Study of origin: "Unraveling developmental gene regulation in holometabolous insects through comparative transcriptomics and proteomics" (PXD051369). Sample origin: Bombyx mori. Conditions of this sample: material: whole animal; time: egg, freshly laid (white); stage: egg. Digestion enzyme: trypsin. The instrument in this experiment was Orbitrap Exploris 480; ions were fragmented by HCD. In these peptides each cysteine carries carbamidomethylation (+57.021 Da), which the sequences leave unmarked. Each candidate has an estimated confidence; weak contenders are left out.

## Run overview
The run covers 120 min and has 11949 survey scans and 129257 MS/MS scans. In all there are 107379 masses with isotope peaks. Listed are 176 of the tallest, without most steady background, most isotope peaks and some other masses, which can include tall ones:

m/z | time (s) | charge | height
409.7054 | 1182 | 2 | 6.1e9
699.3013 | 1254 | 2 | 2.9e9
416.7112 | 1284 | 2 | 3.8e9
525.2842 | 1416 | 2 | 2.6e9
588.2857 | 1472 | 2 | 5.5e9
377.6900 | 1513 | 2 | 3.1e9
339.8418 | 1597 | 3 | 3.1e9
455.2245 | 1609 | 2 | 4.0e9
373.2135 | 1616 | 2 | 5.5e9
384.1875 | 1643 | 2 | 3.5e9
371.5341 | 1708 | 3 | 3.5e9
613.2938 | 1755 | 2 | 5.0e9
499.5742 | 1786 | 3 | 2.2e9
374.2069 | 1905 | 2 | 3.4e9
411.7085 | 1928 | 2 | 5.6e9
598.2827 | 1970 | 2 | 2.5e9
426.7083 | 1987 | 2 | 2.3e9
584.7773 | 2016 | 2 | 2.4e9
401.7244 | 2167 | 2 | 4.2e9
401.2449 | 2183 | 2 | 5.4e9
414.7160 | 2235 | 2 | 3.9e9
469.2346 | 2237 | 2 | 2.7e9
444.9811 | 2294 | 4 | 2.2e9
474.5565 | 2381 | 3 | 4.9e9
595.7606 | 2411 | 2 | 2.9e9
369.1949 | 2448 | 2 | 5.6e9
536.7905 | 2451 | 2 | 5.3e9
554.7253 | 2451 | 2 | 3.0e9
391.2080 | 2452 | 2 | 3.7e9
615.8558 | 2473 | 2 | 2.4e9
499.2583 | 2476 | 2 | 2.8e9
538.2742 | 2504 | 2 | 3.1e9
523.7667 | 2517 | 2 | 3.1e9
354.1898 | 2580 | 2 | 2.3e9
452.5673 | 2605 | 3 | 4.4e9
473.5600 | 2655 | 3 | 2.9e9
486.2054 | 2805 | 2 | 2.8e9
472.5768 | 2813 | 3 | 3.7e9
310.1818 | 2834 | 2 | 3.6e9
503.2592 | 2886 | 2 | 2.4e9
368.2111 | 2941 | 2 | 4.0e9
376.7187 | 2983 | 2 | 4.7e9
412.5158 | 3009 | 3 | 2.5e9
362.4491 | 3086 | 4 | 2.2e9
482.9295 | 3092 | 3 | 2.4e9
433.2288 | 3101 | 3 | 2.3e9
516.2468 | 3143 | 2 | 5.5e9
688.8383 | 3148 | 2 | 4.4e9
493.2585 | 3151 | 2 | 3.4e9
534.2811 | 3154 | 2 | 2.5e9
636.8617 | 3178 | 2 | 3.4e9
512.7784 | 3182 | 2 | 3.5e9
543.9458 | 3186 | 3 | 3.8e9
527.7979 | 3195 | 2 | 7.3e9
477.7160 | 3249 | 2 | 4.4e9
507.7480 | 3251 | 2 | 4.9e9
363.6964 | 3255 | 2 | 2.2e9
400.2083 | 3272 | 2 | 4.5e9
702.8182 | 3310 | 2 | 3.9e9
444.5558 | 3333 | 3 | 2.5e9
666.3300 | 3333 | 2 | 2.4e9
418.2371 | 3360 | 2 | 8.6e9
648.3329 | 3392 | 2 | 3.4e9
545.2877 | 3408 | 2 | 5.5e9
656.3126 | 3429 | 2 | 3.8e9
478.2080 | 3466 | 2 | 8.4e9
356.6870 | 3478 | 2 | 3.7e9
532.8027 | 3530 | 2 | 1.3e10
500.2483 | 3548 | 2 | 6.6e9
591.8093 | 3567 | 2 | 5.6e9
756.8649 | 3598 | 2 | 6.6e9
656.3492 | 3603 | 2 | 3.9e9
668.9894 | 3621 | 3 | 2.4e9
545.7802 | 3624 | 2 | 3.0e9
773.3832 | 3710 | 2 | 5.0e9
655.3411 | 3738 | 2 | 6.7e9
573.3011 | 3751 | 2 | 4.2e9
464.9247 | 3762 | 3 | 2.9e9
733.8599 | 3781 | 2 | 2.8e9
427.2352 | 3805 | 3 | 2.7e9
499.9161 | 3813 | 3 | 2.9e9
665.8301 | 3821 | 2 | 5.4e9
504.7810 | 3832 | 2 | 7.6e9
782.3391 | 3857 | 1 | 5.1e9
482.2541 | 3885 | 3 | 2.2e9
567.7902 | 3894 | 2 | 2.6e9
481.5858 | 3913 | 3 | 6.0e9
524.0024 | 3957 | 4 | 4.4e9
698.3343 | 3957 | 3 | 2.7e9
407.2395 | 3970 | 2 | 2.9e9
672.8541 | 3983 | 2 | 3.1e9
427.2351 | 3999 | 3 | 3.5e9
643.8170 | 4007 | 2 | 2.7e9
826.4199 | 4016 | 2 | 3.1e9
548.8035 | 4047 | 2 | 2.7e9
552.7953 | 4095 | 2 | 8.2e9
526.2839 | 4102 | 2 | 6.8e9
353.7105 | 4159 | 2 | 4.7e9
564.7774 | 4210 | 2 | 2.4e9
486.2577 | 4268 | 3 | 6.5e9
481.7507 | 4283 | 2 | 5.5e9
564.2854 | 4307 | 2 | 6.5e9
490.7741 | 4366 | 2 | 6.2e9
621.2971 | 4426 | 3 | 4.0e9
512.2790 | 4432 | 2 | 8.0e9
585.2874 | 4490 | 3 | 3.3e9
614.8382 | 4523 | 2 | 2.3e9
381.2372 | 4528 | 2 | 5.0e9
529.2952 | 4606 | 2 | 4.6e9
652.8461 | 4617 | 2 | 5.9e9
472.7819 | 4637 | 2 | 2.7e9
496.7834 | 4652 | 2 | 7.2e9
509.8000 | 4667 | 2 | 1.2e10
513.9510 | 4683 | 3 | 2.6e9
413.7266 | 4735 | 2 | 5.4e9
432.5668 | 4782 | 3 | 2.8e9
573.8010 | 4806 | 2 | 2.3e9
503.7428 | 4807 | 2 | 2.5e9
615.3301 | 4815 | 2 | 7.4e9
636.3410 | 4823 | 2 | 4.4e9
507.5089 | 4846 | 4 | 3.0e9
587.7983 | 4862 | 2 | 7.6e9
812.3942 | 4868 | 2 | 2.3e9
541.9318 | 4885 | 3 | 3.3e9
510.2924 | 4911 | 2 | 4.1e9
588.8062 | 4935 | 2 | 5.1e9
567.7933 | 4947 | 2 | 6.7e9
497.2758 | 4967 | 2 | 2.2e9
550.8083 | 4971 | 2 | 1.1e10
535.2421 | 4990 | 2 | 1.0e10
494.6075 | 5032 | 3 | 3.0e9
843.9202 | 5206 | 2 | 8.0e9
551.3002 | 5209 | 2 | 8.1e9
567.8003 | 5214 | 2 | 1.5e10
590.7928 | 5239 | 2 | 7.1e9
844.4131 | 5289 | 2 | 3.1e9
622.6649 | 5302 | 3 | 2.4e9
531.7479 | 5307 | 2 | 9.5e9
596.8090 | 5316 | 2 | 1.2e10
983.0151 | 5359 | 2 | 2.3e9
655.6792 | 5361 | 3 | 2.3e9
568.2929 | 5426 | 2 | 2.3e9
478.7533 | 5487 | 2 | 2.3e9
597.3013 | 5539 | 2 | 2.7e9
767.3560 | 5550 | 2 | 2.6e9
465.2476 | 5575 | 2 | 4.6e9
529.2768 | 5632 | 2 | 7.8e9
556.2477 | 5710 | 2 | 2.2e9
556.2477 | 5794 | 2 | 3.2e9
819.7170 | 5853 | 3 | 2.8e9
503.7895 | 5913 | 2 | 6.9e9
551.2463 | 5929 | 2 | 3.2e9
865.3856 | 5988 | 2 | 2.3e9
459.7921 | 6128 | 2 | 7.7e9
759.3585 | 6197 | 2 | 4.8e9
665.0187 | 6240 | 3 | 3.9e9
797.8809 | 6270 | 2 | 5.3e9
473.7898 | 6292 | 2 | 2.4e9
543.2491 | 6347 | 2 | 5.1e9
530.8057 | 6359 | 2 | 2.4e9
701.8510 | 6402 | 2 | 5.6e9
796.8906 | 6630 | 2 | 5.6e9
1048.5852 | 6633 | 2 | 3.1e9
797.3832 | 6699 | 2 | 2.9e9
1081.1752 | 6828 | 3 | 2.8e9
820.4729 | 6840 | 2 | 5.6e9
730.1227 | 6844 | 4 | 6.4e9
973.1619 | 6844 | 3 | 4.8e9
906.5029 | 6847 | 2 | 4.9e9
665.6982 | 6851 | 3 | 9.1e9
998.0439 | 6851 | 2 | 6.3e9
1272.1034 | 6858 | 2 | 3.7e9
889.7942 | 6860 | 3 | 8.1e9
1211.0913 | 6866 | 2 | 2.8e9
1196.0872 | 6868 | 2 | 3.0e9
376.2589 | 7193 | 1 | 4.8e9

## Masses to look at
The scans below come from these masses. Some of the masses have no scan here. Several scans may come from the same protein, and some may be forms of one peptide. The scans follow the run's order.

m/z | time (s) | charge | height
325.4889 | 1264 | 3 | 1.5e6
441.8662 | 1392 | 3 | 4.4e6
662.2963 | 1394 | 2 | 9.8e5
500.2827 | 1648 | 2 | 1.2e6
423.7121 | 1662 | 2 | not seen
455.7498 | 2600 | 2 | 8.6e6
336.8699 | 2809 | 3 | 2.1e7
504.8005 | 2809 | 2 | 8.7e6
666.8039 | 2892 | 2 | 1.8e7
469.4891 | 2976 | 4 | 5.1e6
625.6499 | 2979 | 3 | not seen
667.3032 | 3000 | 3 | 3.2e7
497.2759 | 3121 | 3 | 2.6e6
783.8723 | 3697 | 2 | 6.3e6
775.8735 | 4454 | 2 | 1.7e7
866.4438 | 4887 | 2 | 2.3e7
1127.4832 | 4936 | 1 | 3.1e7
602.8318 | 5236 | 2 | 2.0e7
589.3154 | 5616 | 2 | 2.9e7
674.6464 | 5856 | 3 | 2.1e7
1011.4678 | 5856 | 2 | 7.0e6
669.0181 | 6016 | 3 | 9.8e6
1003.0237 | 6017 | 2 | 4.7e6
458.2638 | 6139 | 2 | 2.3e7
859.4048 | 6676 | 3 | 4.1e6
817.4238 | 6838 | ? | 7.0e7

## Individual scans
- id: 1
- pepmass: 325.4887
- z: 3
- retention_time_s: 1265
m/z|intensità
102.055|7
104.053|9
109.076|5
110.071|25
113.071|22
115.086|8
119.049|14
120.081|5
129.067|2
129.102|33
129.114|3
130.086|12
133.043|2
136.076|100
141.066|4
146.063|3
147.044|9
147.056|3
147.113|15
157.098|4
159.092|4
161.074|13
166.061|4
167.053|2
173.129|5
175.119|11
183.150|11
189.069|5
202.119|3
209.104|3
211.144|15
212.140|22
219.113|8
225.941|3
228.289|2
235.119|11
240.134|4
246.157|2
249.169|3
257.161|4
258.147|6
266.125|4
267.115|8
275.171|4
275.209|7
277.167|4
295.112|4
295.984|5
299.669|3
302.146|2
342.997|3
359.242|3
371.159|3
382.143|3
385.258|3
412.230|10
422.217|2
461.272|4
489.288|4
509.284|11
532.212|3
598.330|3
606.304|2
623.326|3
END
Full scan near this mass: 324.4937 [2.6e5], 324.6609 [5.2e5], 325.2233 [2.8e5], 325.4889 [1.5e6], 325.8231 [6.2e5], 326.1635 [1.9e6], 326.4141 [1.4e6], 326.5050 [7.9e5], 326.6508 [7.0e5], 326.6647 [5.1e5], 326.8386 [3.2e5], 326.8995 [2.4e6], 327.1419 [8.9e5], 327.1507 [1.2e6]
Putative IDs: {"YGMNPHQK": "almost certain"}
Source protein: Bifunctional purine biosynthesis protein ATIC (A0A8R2HNV9)
What each peak is:
- 147.113: y1
- 275.171: y2
- 412.230: y3
- 509.284: y4
- 623.326: y5
- 129.102: y1-H2O
- 130.086: y1-NH3
- 257.161: y2-H2O
- 258.147: y2-NH3
- 606.304: y5-NH3
- 104.053: imm. M
- 110.071: imm. H
- 136.076: imm. Y

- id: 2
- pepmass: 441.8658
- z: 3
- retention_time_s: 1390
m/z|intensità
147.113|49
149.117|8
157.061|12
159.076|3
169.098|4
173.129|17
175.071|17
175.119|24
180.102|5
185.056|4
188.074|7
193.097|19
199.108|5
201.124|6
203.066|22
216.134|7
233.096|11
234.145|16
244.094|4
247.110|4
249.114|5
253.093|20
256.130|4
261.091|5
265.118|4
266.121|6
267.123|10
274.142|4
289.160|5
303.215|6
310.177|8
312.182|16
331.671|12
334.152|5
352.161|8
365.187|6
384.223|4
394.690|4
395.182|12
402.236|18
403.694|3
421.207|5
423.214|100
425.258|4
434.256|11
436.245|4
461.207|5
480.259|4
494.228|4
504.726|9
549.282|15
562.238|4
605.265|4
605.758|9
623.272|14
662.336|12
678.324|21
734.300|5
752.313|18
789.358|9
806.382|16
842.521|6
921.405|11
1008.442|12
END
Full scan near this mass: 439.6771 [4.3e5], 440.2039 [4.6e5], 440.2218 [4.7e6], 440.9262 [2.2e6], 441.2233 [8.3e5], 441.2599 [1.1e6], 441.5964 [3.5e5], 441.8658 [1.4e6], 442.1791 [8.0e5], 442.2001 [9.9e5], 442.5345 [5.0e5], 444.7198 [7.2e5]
Putative IDs: {"LSDSDQEDMKR": "almost certain"}
Source protein: Bifunctional purine biosynthesis protein ATIC (A0A8R2HNV9)
What each peak is:
- 175.119: y1
- 303.215: y2
- 434.256: y3
- 549.282: y4
- 678.324: y5
- 806.382: y6
- 403.694: y6++
- 921.405: y7
- 461.207: y7++
- 1008.442: y8
- 504.726: y8++
- 562.238: y9++
- 605.758: y10++
- 201.124: b2
- 789.358: y6-NH3
- 394.690: y6-H2O++
- 395.182: y6-NH3++
- 173.129: a2

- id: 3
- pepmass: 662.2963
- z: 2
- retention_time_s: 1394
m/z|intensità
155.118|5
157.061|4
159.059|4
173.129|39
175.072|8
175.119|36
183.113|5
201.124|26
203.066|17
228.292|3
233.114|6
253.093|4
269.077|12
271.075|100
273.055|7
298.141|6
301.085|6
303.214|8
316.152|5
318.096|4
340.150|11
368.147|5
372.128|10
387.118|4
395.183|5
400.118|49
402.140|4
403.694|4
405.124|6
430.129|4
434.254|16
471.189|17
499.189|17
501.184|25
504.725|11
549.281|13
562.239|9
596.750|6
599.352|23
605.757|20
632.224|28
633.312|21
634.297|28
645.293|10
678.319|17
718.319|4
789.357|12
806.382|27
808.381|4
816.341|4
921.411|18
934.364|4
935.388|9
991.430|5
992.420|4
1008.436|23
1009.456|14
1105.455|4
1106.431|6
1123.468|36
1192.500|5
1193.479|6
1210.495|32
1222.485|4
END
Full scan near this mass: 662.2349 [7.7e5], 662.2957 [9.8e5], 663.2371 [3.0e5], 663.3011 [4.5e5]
Same neutral mass as scan 2, at another charge and at about the same time. Recurring here: scan 2's y5, y6, y6++, y7, y8, y8++, y9++ and y10++.
Putative IDs: {"LSDSDQEDMKR": "almost certain"}
Source protein: Bifunctional purine biosynthesis protein ATIC (A0A8R2HNV9)
What each peak is:
- 175.119: y1
- 303.214: y2
- 434.254: y3
- 549.281: y4
- 678.319: y5
- 806.382: y6
- 403.694: y6++
- 921.411: y7
- 1008.436: y8
- 504.725: y8++
- 1123.468: y9
- 562.239: y9++
- 1210.495: y10
- 605.757: y10++
- 201.124: b2
- 316.152: b3
- 789.357: y6-NH3
- 395.183: y6-NH3++
- 1105.455: y9-H2O
- 1106.431: y9-NH3
- 1192.500: y10-H2O
- 1193.479: y10-NH3
- 596.750: y10-H2O++
- 183.113: b2-H2O
- 298.141: b3-H2O
- 173.129: a2
- 175.072: internal-SD-CO
- 203.066: internal-SD
- 318.096: internal-DSD
- 405.124: internal-SDSD

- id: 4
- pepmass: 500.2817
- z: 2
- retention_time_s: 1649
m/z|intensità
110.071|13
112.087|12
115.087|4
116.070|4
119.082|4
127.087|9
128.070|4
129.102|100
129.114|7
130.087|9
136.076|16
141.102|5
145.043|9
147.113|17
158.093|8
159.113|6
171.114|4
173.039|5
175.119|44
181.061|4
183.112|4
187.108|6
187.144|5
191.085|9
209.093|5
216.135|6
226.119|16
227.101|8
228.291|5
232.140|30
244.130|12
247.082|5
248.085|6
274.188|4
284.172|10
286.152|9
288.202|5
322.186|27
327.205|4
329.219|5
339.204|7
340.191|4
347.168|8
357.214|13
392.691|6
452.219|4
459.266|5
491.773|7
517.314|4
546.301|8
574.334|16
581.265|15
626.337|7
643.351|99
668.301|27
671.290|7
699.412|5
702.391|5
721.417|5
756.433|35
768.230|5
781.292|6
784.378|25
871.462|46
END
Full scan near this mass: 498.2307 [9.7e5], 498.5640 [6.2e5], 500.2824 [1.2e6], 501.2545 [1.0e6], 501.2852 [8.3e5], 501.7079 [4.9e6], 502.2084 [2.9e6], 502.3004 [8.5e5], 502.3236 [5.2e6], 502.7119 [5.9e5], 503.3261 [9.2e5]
Putative IDs: {"KDLPSNAVR": "almost certain"}
Source protein: Bifunctional purine biosynthesis protein ATIC (A0A8R2HNV9)
What each peak is:
- 175.119: y1
- 274.188: y2
- 459.266: y4
- 546.301: y5
- 643.351: y6
- 322.186: y6++
- 756.433: y7
- 871.462: y8
- 244.130: b2
- 357.214: b3
- 158.093: y1-NH3
- 226.119: b2-H2O
- 227.101: b2-NH3
- 339.204: b3-H2O
- 340.191: b3-NH3
- 216.135: a2
- 329.219: a3
- 491.773: precursor-NH3++
- 171.114: internal-AV
- 112.087: imm. R-NH3
- 129.114: imm. R

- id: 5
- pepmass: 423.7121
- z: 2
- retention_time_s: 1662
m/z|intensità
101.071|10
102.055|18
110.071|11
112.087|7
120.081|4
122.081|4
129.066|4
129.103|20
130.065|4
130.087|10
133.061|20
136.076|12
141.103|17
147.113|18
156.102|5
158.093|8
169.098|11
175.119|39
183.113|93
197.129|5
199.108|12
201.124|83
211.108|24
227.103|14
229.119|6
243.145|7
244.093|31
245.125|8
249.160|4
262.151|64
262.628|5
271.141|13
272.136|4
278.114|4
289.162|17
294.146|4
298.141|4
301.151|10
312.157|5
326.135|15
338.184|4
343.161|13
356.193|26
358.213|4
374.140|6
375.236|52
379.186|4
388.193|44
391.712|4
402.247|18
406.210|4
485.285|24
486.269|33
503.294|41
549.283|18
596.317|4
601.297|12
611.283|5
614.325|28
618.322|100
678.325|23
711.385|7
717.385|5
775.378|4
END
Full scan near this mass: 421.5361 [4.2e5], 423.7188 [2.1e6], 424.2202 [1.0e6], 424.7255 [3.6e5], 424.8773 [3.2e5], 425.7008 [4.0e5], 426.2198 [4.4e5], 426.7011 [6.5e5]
Putative IDs: {"APEM[Oxidation]LGGR": "almost certain"}
Source protein: Bifunctional purine biosynthesis protein ATIC (A0A8R2HNV9)
What each peak is:
- 175.119: y1
- 289.162: y3
- 402.247: y4
- 549.283: y5
- 678.325: y6
- 775.378: y7
- 388.193: y7++
- 169.098: b2
- 298.141: b3
- 158.093: y1-NH3
- 272.136: y3-NH3
- 485.285: y5-CH4SO
- 614.325: y6-CH4SO
- 711.385: y7-CH4SO
- 356.193: y7-CH4SO++
- 379.186: y7-H2O++
- 141.103: a2
- 391.712: precursor-CH4SO++
- 102.055: imm. E
- 112.087: imm. R-NH3

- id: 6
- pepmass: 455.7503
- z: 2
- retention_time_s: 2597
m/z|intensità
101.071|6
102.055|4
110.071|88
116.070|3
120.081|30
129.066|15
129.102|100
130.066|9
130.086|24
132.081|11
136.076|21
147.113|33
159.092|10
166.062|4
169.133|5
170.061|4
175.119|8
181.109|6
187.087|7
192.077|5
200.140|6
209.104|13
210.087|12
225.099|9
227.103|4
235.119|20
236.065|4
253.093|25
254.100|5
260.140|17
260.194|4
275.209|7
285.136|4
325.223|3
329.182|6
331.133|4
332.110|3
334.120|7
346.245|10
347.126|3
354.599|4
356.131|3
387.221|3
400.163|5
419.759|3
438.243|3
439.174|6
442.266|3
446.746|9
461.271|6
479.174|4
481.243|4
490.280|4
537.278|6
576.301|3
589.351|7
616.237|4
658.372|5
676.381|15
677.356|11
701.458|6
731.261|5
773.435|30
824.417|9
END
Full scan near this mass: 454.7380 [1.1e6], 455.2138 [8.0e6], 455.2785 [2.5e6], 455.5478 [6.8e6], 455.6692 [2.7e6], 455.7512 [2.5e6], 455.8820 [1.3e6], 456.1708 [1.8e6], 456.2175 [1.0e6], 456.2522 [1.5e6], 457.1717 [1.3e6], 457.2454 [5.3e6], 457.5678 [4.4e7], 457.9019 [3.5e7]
Putative IDs: {"HPSVLAMR": "almost certain"}
Source protein: Bifunctional purine biosynthesis protein ATIC (A0A8R2HNV9)
What each peak is:
- 175.119: y1
- 490.280: y4
- 589.351: y5
- 676.381: y6
- 773.435: y7
- 387.221: y7++
- 235.119: b2
- 658.372: y6-H2O
- 446.746: precursor-H2O++
- 110.071: imm. H
Likely co-fragmented peptide: TWDHFTDDAKK/3 at m/z 455.21, with y1 147.113, y2 275.209, y3 346.245, y4 461.271, y5 576.301, y7 824.417

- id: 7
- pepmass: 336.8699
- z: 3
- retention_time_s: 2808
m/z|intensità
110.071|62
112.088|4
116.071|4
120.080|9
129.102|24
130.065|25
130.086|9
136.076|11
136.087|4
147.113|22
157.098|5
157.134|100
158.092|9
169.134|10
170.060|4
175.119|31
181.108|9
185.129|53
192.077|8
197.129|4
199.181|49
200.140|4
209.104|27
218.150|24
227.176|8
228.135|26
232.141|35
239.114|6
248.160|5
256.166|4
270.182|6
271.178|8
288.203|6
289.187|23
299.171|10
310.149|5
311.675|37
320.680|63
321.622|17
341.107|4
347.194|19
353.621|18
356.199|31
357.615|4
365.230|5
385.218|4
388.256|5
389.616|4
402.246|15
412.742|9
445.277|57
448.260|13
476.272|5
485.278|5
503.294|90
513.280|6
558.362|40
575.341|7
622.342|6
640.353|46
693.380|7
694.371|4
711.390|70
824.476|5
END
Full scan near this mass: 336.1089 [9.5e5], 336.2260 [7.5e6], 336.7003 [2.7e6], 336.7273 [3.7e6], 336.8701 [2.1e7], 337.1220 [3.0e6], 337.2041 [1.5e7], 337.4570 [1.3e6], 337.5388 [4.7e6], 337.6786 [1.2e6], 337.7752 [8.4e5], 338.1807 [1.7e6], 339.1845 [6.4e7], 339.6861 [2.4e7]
Putative IDs: {"IALAHTNLR": "almost certain"}
Source protein: Bifunctional purine biosynthesis protein ATIC (A0A8R2HNV9)
What each peak is:
- 175.119: y1
- 288.203: y2
- 402.246: y3
- 503.294: y4
- 640.353: y5
- 320.680: y5++
- 711.390: y6
- 356.199: y6++
- 824.476: y7
- 412.742: y7++
- 448.260: y8++
- 185.129: b2
- 158.092: y1-NH3
- 271.178: y2-NH3
- 385.218: y3-NH3
- 622.342: y5-H2O
- 311.675: y5-H2O++
- 693.380: y6-H2O
- 347.194: y6-H2O++
- 157.134: a2
- 181.108: internal-AH-CO
- 200.140: internal-NL-CO
- 209.104: internal-AH
- 228.135: internal-NL
- 239.114: internal-HT
- 256.166: internal-ALA
- 310.149: internal-AHT
- 110.071: imm. H
- 112.088: imm. R-NH3

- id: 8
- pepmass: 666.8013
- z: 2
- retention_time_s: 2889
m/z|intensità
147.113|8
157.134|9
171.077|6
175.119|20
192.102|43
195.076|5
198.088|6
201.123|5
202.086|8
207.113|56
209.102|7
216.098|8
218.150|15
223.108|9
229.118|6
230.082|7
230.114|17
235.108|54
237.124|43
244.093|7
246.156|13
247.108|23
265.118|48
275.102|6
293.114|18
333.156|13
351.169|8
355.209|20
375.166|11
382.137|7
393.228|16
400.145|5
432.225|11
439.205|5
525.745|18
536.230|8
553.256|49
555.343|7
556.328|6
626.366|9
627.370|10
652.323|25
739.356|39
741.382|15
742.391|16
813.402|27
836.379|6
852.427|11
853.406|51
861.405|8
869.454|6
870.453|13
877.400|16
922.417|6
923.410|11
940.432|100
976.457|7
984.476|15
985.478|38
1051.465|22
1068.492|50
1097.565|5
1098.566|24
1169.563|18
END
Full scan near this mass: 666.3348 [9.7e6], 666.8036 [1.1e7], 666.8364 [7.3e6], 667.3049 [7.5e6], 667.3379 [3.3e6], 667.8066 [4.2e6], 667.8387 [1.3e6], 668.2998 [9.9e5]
Putative IDs: {"YTQSNSVCFAR": "almost certain"}
Source protein: Bifunctional purine biosynthesis protein ATIC (A0A8R2HNV9)
What each peak is:
- 175.119: y1
- 246.156: y2
- 393.228: y3
- 553.256: y4
- 652.323: y5
- 739.356: y6
- 853.406: y7
- 940.432: y8
- 1068.492: y9
- 265.118: b2
- 536.230: y4-NH3
- 836.379: y7-NH3
- 922.417: y8-H2O
- 923.410: y8-NH3
- 1051.465: y9-NH3
- 525.745: y9-H2O++
- 247.108: b2-H2O
- 375.166: b3-H2O
- 237.124: a2
- 198.088: internal-QS-H2O
- 216.098: internal-QS
- 230.114: internal-TQ
Likely co-fragmented peptide: YALDQDASLHAK/2 at m/z 666.33, with y1 147.113, y2 218.150, b2 235.108, y3 355.209, y6 626.366, y8 869.454, y9 984.476, y10 1097.565

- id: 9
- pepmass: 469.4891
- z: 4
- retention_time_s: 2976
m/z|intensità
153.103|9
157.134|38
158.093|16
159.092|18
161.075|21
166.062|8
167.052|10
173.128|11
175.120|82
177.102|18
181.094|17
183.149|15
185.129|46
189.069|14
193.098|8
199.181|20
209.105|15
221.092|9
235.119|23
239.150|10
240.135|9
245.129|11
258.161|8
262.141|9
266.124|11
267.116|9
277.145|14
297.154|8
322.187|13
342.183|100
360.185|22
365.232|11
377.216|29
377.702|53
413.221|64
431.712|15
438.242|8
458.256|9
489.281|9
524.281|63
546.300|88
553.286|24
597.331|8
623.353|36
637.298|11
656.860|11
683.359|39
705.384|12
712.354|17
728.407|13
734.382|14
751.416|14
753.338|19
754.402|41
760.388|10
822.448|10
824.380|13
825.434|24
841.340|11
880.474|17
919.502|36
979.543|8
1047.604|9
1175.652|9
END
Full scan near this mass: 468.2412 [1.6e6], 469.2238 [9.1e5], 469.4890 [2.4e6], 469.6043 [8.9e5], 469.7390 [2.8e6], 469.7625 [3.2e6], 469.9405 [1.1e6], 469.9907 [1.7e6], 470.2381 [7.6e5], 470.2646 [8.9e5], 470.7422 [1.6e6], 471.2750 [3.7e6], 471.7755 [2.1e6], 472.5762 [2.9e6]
Putative IDs: {"YGMNPHQKPAQVFTTR": "almost certain"}
Source protein: Bifunctional purine biosynthesis protein ATIC (A0A8R2HNV9)
What each peak is:
- 175.120: y1
- 377.216: y3
- 524.281: y4
- 623.353: y5
- 751.416: y6
- 822.448: y7
- 919.502: y8
- 1047.604: y9
- 1175.652: y10
- 656.860: y11++
- 438.242: y11+++
- 705.384: y12++
- 221.092: b2
- 158.093: y1-NH3
- 360.185: y3-NH3
- 734.382: y6-NH3
- 193.098: a2
- 297.154: internal-PAQ

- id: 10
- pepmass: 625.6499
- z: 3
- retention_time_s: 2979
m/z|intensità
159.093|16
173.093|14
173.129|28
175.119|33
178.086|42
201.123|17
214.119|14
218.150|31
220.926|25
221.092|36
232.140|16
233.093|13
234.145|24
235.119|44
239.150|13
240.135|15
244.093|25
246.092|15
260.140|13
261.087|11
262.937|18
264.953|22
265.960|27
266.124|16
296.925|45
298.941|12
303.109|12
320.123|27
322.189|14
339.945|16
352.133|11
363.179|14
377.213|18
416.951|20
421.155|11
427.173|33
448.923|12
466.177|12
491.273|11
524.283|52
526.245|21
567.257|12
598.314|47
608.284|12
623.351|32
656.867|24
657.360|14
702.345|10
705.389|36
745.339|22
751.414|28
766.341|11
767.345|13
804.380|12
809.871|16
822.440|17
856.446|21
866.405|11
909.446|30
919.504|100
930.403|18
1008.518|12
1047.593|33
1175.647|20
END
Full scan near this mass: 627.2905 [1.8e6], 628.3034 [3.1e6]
Same neutral mass as scan 9, in a different charge state and at about the same time. Recurring here: scan 9's y5, y6, y7, y8, y9, y10, y11++ and y12++.
Putative IDs: {"YGMNPHQKPAQVFTTR": "almost certain"}
Source protein: Bifunctional purine biosynthesis protein ATIC (A0A8R2HNV9)
What each peak is:
- 175.119: y1
- 377.213: y3
- 524.283: y4
- 623.351: y5
- 751.414: y6
- 822.440: y7
- 919.504: y8
- 1047.593: y9
- 1175.647: y10
- 656.867: y11++
- 705.389: y12++
- 856.446: y15++
- 221.092: b2
- 352.133: b3
- 466.177: b4
- 363.179: internal-PHQ
- 491.273: internal-PHQK

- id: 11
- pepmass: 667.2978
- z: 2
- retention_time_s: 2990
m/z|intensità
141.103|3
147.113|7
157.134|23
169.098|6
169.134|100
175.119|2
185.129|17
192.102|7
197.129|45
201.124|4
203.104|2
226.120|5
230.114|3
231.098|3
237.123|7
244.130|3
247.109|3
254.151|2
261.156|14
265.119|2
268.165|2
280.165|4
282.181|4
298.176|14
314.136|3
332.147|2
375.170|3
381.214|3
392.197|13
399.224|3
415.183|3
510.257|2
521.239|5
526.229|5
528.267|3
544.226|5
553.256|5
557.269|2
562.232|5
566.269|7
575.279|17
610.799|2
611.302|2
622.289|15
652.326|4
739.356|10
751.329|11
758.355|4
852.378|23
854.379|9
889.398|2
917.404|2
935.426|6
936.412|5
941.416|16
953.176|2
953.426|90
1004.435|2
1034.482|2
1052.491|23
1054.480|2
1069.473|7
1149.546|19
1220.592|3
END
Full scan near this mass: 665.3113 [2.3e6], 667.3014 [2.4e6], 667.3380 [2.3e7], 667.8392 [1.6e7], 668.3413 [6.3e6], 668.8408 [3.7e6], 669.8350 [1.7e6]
Against scan 8, the neutral mass is about 0.99 Da heavier. Recurring here: scan 8's b2, y1, y4, y5 and y6. Moved by the same mass: scan 8's y7 to 854.379, y8 to 941.416, y9 to 1069.473.
Putative IDs: {"YTQSN[Deamidated]SVCFAR": "highly likely"}
Source protein: Bifunctional purine biosynthesis protein ATIC (A0A8R2HNV9)
What each peak is:
- 175.119: y1
- 553.256: y4
- 652.326: y5
- 739.356: y6
- 854.379: y7
- 941.416: y8
- 1069.473: y9
- 265.119: b2
- 247.109: b2-H2O
- 375.170: b3-H2O
- 237.123: a2

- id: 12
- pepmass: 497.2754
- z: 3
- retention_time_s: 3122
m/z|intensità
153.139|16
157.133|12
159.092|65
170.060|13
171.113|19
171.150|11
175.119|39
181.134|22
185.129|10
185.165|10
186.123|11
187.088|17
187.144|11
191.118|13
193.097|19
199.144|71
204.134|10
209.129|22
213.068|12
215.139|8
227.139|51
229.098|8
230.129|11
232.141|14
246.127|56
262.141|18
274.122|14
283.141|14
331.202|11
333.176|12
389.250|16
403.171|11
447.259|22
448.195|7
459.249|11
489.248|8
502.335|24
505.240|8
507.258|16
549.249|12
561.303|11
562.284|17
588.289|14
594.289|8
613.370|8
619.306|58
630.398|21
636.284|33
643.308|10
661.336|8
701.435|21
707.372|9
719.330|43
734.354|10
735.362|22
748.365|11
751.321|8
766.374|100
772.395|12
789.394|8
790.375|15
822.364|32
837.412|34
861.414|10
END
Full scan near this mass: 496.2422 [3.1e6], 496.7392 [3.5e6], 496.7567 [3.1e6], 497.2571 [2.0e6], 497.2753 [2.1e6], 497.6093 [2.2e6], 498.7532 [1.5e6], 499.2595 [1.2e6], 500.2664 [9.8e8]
Putative IDs: {"KQYSPGQAQLTLR": "almost certain"}
Source protein: Bifunctional purine biosynthesis protein ATIC (A0A8R2HNV9)
What each peak is:
- 175.119: y1
- 389.250: y3
- 502.335: y4
- 630.398: y5
- 701.435: y6
- 507.258: b4
- 661.336: b6
- 789.394: b7
- 186.123: y3-H2O++
- 613.370: y5-NH3
- 489.248: b4-H2O

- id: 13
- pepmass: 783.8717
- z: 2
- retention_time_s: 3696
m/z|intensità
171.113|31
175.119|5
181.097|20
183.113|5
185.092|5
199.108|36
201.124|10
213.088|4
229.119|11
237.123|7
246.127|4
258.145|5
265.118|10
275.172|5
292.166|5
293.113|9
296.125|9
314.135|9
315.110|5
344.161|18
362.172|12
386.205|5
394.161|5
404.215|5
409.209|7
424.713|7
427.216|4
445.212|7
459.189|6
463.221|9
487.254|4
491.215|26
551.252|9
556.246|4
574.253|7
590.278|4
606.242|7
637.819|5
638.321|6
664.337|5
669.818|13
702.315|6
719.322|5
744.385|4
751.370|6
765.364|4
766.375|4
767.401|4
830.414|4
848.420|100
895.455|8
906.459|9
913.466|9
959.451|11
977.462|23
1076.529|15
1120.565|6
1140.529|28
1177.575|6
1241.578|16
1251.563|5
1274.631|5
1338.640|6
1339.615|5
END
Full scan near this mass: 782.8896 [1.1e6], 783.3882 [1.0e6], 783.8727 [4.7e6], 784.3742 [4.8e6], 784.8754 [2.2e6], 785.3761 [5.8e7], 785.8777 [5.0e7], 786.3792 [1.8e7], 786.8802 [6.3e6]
Putative IDs: {"IDPTYEPSLM[Oxidation]EQK": "almost certain"}
Source protein: Bifunctional purine biosynthesis protein ATIC (A0A8R2HNV9)
What each peak is:
- 275.172: y2
- 404.215: y3
- 551.252: y4
- 664.337: y5
- 751.370: y6
- 848.420: y7
- 424.713: y7++
- 977.462: y8
- 1140.529: y9
- 1241.578: y10
- 1338.640: y11
- 669.818: y11++
- 229.119: b2
- 427.216: b4
- 590.278: b5
- 719.322: b6
- 258.145: y2-NH3
- 386.205: y3-H2O
- 487.254: y4-CH4SO
- 830.414: y7-H2O
- 913.466: y8-CH4SO
- 959.451: y8-H2O
- 1076.529: y9-CH4SO
- 1177.575: y10-CH4SO
- 1274.631: y11-CH4SO
- 637.819: y11-CH4SO++
- 409.209: b4-H2O
- 201.124: a2
- 171.113: internal-PT-CO
- 181.097: internal-PT-H2O
- 185.092: internal-PS
- 199.108: internal-PT
- 213.088: internal-DP
- 237.123: internal-TY-CO
- 265.118: internal-TY
- 293.113: internal-YE
- 296.125: internal-DPT-H2O
- 314.135: internal-DPT
- 344.161: internal-PTY-H2O
- 362.172: internal-PTY
- 394.161: internal-TYE
- 445.212: internal-PSLM[Oxidation]
- 491.215: internal-PTYE
- 574.253: internal-PSLM[Oxidation]E
- 702.315: internal-PSLM[Oxidation]EQ
- 638.321: y11-CH4SO++ iso1

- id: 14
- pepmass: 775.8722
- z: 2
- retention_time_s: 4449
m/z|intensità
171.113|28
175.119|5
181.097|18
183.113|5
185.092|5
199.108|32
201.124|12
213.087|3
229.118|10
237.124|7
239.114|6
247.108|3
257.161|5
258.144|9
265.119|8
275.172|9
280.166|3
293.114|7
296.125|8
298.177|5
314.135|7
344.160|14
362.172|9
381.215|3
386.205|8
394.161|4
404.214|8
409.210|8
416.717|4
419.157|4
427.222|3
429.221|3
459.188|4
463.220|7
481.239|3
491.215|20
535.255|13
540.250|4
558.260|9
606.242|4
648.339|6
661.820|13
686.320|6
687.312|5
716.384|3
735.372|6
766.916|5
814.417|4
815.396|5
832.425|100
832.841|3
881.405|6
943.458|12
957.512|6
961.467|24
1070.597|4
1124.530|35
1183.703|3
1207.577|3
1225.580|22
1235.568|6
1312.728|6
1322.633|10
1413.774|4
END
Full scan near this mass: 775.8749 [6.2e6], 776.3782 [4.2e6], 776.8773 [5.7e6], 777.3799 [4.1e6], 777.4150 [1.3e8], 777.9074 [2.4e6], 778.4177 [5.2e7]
Against scan 13, the neutral mass is about 16.00 Da lighter. The peaks in common include that scan's b2, b4, y2 and y3. Shifted by that mass, divided by the ion's charge: that scan's y4 to 535.255, y5 to 648.339, y6 to 735.372, y7 to 832.425, y7++ to 416.717.
Putative IDs: {"IDPTYEPSLMEQK": "almost certain"}
Source protein: Bifunctional purine biosynthesis protein ATIC (A0A8R2HNV9)
What each peak is:
- 275.172: y2
- 404.214: y3
- 535.255: y4
- 648.339: y5
- 735.372: y6
- 832.425: y7
- 416.717: y7++
- 961.467: y8
- 481.239: y8++
- 1124.530: y9
- 1225.580: y10
- 1322.633: y11
- 661.820: y11++
- 229.118: b2
- 427.222: b4
- 257.161: y2-H2O
- 258.144: y2-NH3
- 386.205: y3-H2O
- 814.417: y7-H2O
- 815.396: y7-NH3
- 943.458: y8-H2O
- 1207.577: y10-H2O
- 409.210: b4-H2O
- 201.124: a2
- 298.177: a3
- 171.113: internal-PT-CO
- 181.097: internal-PT-H2O
- 185.092: internal-PS
- 199.108: internal-PT
- 213.087: internal-DP
- 237.124: internal-TY-CO
- 247.108: internal-TY-H2O
- 265.119: internal-TY
- 293.114: internal-YE
- 296.125: internal-DPT-H2O
- 314.135: internal-DPT
- 344.160: internal-PTY-H2O
- 362.172: internal-PTY
- 394.161: internal-TYE
- 491.215: internal-PTYE
- 558.260: internal-PSLME
- 686.320: internal-PSLMEQ

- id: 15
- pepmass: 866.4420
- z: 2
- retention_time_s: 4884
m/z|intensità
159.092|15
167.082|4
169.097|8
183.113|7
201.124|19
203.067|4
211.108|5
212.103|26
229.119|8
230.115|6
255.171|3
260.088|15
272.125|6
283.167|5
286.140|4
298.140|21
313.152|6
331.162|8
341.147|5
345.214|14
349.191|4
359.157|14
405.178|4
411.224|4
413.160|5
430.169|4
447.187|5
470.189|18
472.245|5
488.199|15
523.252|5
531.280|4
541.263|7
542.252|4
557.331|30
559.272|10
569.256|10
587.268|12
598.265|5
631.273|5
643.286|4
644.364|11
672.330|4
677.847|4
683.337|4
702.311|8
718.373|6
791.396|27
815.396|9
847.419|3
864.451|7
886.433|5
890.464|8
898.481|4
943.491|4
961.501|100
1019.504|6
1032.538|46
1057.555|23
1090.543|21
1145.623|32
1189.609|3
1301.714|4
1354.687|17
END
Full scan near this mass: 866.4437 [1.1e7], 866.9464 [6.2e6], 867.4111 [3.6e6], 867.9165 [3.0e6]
Putative IDs: {"EVSDGVIAPGYSPEALK": "almost certain"}
Source protein: Bifunctional purine biosynthesis protein ATIC (A0A8R2HNV9)
What each peak is:
- 557.331: y5
- 644.364: y6
- 864.451: y8
- 961.501: y9
- 1032.538: y10
- 1145.623: y11
- 1301.714: y13
- 229.119: b2
- 488.199: b5
- 587.268: b6
- 847.419: y8-NH3
- 943.491: y9-H2O
- 472.245: y9-H2O++
- 211.108: b2-H2O
- 298.140: b3-H2O
- 470.189: b5-H2O
- 569.256: b6-H2O
- 201.124: a2
- 559.272: a6
- 169.097: internal-AP
- 203.067: internal-SD
- 260.088: internal-SDG
- 272.125: internal-DGV
- 359.157: internal-VSDG
- 405.178: internal-PGYS
- 411.224: internal-PEAL
- 631.273: internal-PGYSPE

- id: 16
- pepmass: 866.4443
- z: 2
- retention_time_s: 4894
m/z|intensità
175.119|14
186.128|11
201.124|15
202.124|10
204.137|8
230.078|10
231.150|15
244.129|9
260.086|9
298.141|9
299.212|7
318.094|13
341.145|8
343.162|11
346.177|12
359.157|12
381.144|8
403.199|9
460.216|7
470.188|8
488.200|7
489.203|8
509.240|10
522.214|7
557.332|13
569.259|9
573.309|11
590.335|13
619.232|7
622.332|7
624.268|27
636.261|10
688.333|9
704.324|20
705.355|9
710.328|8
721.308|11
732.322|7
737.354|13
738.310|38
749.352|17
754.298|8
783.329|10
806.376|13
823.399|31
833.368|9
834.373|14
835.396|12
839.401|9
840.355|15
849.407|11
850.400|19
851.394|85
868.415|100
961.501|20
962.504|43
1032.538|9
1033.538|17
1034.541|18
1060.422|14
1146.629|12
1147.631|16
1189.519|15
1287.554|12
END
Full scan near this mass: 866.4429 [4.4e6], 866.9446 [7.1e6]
The same precursor as scan 15 and at about the same time. The peaks in common include scan 15's b5, y5, y9 and y10.
Putative IDs: {"EVSDGVIAPGYSPEALK": "highly likely"}
Source protein: Bifunctional purine biosynthesis protein ATIC (A0A8R2HNV9)
What each peak is:
- 557.332: y5
- 961.501: y9
- 1032.538: y10
- 573.309: y11++
- 488.200: b5
- 298.141: b3-H2O
- 470.188: b5-H2O
- 569.259: b6-H2O
- 201.124: a2

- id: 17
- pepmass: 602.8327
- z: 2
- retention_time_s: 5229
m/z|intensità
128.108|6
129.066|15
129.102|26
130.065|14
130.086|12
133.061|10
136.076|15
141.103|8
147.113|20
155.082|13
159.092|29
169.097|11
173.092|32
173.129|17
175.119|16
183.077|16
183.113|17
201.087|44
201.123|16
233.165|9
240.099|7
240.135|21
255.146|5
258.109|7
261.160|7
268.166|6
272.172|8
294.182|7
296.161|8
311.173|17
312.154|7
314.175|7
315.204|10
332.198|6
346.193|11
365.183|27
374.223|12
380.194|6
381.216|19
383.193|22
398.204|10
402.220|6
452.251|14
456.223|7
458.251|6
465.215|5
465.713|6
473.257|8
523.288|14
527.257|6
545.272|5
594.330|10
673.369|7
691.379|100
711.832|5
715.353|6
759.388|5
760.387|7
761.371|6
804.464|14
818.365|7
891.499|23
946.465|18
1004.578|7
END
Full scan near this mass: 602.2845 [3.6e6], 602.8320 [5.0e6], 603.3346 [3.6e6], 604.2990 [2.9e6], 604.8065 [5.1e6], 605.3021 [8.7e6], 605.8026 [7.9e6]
Putative IDs: {"EALSLPAAASFK": "almost certain"}
Source protein: Bifunctional purine biosynthesis protein ATIC (A0A8R2HNV9)
What each peak is:
- 147.113: y1
- 294.182: y2
- 381.216: y3
- 452.251: y4
- 523.288: y5
- 594.330: y6
- 691.379: y7
- 346.193: y7++
- 804.464: y8
- 891.499: y9
- 1004.578: y10
- 201.087: b2
- 314.175: b3
- 129.102: y1-H2O
- 130.086: y1-NH3
- 673.369: y7-H2O
- 183.077: b2-H2O
- 296.161: b3-H2O
- 383.193: b4-H2O
- 173.092: a2
- 141.103: internal-PA-CO
- 169.097: internal-PA
- 173.129: internal-LS-CO
- 183.113: internal-LS-H2O
- 201.123: internal-LS
- 240.135: internal-PAA
- 311.173: internal-PAAA
- 398.204: internal-PAAAS
- 545.272: internal-PAAASF

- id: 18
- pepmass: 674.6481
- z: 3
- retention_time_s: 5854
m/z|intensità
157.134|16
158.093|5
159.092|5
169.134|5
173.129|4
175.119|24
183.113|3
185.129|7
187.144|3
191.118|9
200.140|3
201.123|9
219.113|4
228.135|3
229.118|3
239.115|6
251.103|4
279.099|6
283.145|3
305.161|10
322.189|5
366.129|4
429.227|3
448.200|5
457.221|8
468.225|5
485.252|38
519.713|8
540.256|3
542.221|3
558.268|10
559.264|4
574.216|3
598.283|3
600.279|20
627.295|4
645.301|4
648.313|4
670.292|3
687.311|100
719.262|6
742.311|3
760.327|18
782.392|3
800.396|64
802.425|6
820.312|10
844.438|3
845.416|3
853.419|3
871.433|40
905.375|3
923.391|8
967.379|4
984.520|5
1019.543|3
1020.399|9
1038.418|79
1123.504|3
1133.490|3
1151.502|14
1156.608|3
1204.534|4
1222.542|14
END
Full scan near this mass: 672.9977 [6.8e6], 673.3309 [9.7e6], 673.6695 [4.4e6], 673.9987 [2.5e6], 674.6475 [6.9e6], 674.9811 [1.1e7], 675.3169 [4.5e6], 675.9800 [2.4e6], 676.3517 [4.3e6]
Putative IDs: {"AFTHTSDYDLAISDYFR": "almost certain"}
Source protein: Bifunctional purine biosynthesis protein ATIC (A0A8R2HNV9)
What each peak is:
- 175.119: y1
- 322.189: y2
- 485.252: y3
- 600.279: y4
- 687.311: y5
- 800.396: y6
- 871.433: y7
- 984.520: y8
- 219.113: b2
- 457.221: b4
- 558.268: b5
- 645.301: b6
- 760.327: b7
- 923.391: b8
- 1038.418: b9
- 519.713: b9++
- 1151.502: b10
- 1222.542: b11
- 158.093: y1-NH3
- 305.161: y2-NH3
- 468.225: y3-NH3
- 782.392: y6-H2O
- 853.419: y7-H2O
- 540.256: b5-H2O
- 627.295: b6-H2O
- 742.311: b7-H2O
- 905.375: b8-H2O
- 1020.399: b9-H2O
- 1133.490: b10-H2O
- 1204.534: b11-H2O
- 191.118: a2
- 429.227: a4
- 1123.504: a10
- 157.134: internal-LA-CO
- 173.129: internal-IS-CO
- 183.113: internal-IS-H2O
- 185.129: internal-LA
- 201.123: internal-IS
- 229.118: internal-DL
- 239.115: internal-TH
- 251.103: internal-DY-CO
- 279.099: internal-DY
- 366.129: internal-SDY

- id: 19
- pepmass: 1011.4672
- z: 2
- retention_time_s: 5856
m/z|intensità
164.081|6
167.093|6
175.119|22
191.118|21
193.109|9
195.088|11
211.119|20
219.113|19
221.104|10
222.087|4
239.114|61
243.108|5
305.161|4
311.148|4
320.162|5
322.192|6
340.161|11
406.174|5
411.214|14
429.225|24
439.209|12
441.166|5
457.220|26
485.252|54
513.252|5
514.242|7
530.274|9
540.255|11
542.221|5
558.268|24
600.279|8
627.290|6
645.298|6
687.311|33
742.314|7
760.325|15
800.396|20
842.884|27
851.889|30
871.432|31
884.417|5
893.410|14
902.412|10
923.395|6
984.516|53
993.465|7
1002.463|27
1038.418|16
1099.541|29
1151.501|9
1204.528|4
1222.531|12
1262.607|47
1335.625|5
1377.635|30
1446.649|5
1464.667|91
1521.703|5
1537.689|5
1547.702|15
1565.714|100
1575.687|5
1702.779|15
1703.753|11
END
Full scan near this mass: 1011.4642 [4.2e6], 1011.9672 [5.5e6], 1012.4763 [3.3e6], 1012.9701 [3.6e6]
Same neutral mass as scan 18, at another charge and at about the same time. Recurring here: scan 18's y1, y2, y3, y4, y5, y6, y7 and y8.
Putative IDs: {"AFTHTSDYDLAISDYFR": "almost certain"}
Source protein: Bifunctional purine biosynthesis protein ATIC (A0A8R2HNV9)
What each peak is:
- 175.119: y1
- 322.192: y2
- 485.252: y3
- 600.279: y4
- 687.311: y5
- 800.396: y6
- 871.432: y7
- 984.516: y8
- 1099.541: y9
- 1262.607: y10
- 1377.635: y11
- 1464.667: y12
- 1565.714: y13
- 1702.779: y14
- 851.889: y14++
- 902.412: y15++
- 219.113: b2
- 320.162: b3
- 457.220: b4
- 558.268: b5
- 645.298: b6
- 760.325: b7
- 923.395: b8
- 1038.418: b9
- 1151.501: b10
- 1222.531: b11
- 1335.625: b12
- 1537.689: b14
- 305.161: y2-NH3
- 1446.649: y12-H2O
- 1547.702: y13-H2O
- 842.884: y14-H2O++
- 893.410: y15-H2O++
- 439.209: b4-H2O
- 540.255: b5-H2O
- 627.290: b6-H2O
- 742.314: b7-H2O
- 1204.528: b11-H2O
- 191.118: a2
- 429.225: a4
- 530.274: a5
- 1002.463: precursor-H2O++
- 211.119: internal-TH-CO
- 221.104: internal-TH-H2O
- 239.114: internal-TH
- 340.161: internal-THT

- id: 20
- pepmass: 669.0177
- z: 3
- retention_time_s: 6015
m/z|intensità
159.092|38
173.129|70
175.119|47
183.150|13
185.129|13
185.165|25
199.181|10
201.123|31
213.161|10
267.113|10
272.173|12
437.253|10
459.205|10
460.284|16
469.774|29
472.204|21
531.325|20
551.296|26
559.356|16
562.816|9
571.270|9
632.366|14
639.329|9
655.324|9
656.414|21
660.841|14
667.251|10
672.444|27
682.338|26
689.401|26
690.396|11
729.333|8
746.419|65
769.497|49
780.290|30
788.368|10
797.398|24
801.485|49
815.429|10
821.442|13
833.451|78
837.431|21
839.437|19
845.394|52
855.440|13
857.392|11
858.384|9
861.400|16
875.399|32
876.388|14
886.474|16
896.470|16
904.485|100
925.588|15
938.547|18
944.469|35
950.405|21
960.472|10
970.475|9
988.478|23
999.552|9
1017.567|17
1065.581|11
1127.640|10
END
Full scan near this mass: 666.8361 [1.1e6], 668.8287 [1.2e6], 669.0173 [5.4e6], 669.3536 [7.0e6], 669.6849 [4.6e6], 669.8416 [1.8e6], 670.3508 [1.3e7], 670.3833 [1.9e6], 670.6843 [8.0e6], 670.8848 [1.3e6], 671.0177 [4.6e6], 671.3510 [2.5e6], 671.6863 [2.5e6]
Putative IDs: {"SLSECGLQLIASGGTATALR": "almost certain"}
Source protein: Bifunctional purine biosynthesis protein ATIC (A0A8R2HNV9)
What each peak is:
- 175.119: y1
- 460.284: y4
- 531.325: y5
- 632.366: y6
- 689.401: y7
- 746.419: y8
- 833.451: y9
- 904.485: y10
- 1017.567: y11
- 201.123: b2
- 875.399: b8
- 988.478: b9
- 815.429: y9-H2O
- 886.474: y10-H2O
- 999.552: y11-H2O
- 729.333: b7-H2O
- 857.392: b8-H2O
- 970.475: b9-H2O
- 173.129: a2
- 185.129: internal-IA
- 459.205: internal-CGLQ

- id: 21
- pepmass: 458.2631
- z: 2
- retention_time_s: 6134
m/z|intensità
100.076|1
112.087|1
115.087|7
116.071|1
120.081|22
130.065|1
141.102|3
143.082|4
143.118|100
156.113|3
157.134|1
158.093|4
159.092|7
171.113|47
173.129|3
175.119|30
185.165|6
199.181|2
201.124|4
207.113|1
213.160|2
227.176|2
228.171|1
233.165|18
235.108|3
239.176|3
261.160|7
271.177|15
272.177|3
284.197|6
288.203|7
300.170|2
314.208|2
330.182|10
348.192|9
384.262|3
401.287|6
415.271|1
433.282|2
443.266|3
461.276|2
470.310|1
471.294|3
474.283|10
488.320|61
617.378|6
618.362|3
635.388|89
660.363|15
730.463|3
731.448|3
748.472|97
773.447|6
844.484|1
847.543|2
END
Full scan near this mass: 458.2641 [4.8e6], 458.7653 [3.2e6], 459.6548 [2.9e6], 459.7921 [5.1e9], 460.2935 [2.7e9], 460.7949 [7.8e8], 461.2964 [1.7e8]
Putative IDs: {"AALWWLR": "almost certain"}
Source protein: Bifunctional purine biosynthesis protein ATIC (A0A8R2HNV9)
What each peak is:
- 175.119: y1
- 288.203: y2
- 474.283: y3
- 660.363: y4
- 773.447: y5
- 844.484: y6
- 143.082: b2
- 158.093: y1-NH3
- 271.177: y2-NH3
- 115.087: a2
- 228.171: a3
- 112.087: imm. R-NH3
- 159.092: imm. W

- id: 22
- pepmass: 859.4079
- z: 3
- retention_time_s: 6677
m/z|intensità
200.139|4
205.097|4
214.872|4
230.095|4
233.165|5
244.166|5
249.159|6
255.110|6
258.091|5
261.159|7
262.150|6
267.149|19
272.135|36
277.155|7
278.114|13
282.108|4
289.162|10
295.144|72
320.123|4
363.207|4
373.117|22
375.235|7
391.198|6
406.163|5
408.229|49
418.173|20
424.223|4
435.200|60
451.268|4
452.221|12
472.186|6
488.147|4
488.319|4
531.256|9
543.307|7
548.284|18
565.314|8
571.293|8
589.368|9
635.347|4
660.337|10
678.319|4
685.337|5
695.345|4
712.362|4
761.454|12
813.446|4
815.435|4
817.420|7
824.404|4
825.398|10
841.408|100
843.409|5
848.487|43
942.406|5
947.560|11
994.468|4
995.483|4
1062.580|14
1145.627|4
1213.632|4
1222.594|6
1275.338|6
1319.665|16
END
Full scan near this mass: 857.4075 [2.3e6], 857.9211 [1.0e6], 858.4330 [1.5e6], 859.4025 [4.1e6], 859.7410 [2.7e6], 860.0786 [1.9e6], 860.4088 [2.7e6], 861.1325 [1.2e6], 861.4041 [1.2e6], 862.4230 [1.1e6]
Putative IDs: {"MSSFGDFVALSDPCDVSTATIISR": "highly likely"}
Source protein: Bifunctional purine biosynthesis protein ATIC (A0A8R2HNV9)
What each peak is:
- 262.150: y2
- 375.235: y3
- 488.319: y4
- 589.368: y5
- 761.454: y7
- 848.487: y8
- 947.560: y9
- 1062.580: y10
- 1319.665: y12
- 660.337: y12++
- 942.406: b9
- 278.114: a3
- 320.123: internal-FGD
- 373.117: internal-DPC
- 472.186: internal-PCDV
- 488.147: internal-DPCD

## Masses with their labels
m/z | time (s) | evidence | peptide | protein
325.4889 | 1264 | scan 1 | YGMNPHQK | Bifunctional purine biosynthesis protein ATIC (A0A8R2HNV9)
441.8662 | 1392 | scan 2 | LSDSDQEDMKR | Bifunctional purine biosynthesis protein ATIC (A0A8R2HNV9)
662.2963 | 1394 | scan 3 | LSDSDQEDMKR | Bifunctional purine biosynthesis protein ATIC (A0A8R2HNV9)
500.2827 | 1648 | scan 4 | KDLPSNAVR | Bifunctional purine biosynthesis protein ATIC (A0A8R2HNV9)
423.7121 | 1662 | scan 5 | APEM[Oxidation]LGGR | Bifunctional purine biosynthesis protein ATIC (A0A8R2HNV9)
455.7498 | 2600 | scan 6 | HPSVLAMR | Bifunctional purine biosynthesis protein ATIC (A0A8R2HNV9)
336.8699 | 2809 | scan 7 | IALAHTNLR | Bifunctional purine biosynthesis protein ATIC (A0A8R2HNV9)
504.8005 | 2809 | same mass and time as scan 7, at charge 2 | IALAHTNLR | Bifunctional purine biosynthesis protein ATIC (A0A8R2HNV9)
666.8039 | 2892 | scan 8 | YTQSNSVCFAR | Bifunctional purine biosynthesis protein ATIC (A0A8R2HNV9)
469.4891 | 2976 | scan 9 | YGMNPHQKPAQVFTTR | Bifunctional purine biosynthesis protein ATIC (A0A8R2HNV9)
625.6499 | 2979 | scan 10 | YGMNPHQKPAQVFTTR | Bifunctional purine biosynthesis protein ATIC (A0A8R2HNV9)
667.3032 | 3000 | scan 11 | YTQSN[Deamidated]SVCFAR | Bifunctional purine biosynthesis protein ATIC (A0A8R2HNV9)
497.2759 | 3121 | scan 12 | KQYSPGQAQLTLR | Bifunctional purine biosynthesis protein ATIC (A0A8R2HNV9)
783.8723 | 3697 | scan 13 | IDPTYEPSLM[Oxidation]EQK | Bifunctional purine biosynthesis protein ATIC (A0A8R2HNV9)
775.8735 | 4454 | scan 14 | IDPTYEPSLMEQK | Bifunctional purine biosynthesis protein ATIC (A0A8R2HNV9)
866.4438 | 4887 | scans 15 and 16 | EVSDGVIAPGYSPEALK | Bifunctional purine biosynthesis protein ATIC (A0A8R2HNV9)
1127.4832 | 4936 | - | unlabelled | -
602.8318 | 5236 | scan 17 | EALSLPAAASFK | Bifunctional purine biosynthesis protein ATIC (A0A8R2HNV9)
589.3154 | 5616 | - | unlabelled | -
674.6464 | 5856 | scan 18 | AFTHTSDYDLAISDYFR | Bifunctional purine biosynthesis protein ATIC (A0A8R2HNV9)
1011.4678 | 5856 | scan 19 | AFTHTSDYDLAISDYFR | Bifunctional purine biosynthesis protein ATIC (A0A8R2HNV9)
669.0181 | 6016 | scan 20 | SLSECGLQLIASGGTATALR | Bifunctional purine biosynthesis protein ATIC (A0A8R2HNV9)
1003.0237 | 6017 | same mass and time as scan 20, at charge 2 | SLSECGLQLIASGGTATALR | Bifunctional purine biosynthesis protein ATIC (A0A8R2HNV9)
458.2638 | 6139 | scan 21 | AALWWLR | Bifunctional purine biosynthesis protein ATIC (A0A8R2HNV9)
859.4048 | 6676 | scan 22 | MSSFGDFVALSDPCDVSTATIISR | Bifunctional purine biosynthesis protein ATIC (A0A8R2HNV9)
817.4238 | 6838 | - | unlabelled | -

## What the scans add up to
- Scans 1, 2, 3, 4, 5, 6, 7, 8, 9, 10, 11, 12, 13, 14, 15, 16, 17, 18, 19, 20, 21 and 22: 16 peptides of Bifunctional purine biosynthesis protein ATIC (A0A8R2HNV9). These scans cover residues 24-43, 58-65, 81-91, 179-224, 256-267, 310-350, 365-377, 406-414, 425-435, 460-466, 468-475 and 579-587 of its 591 residues.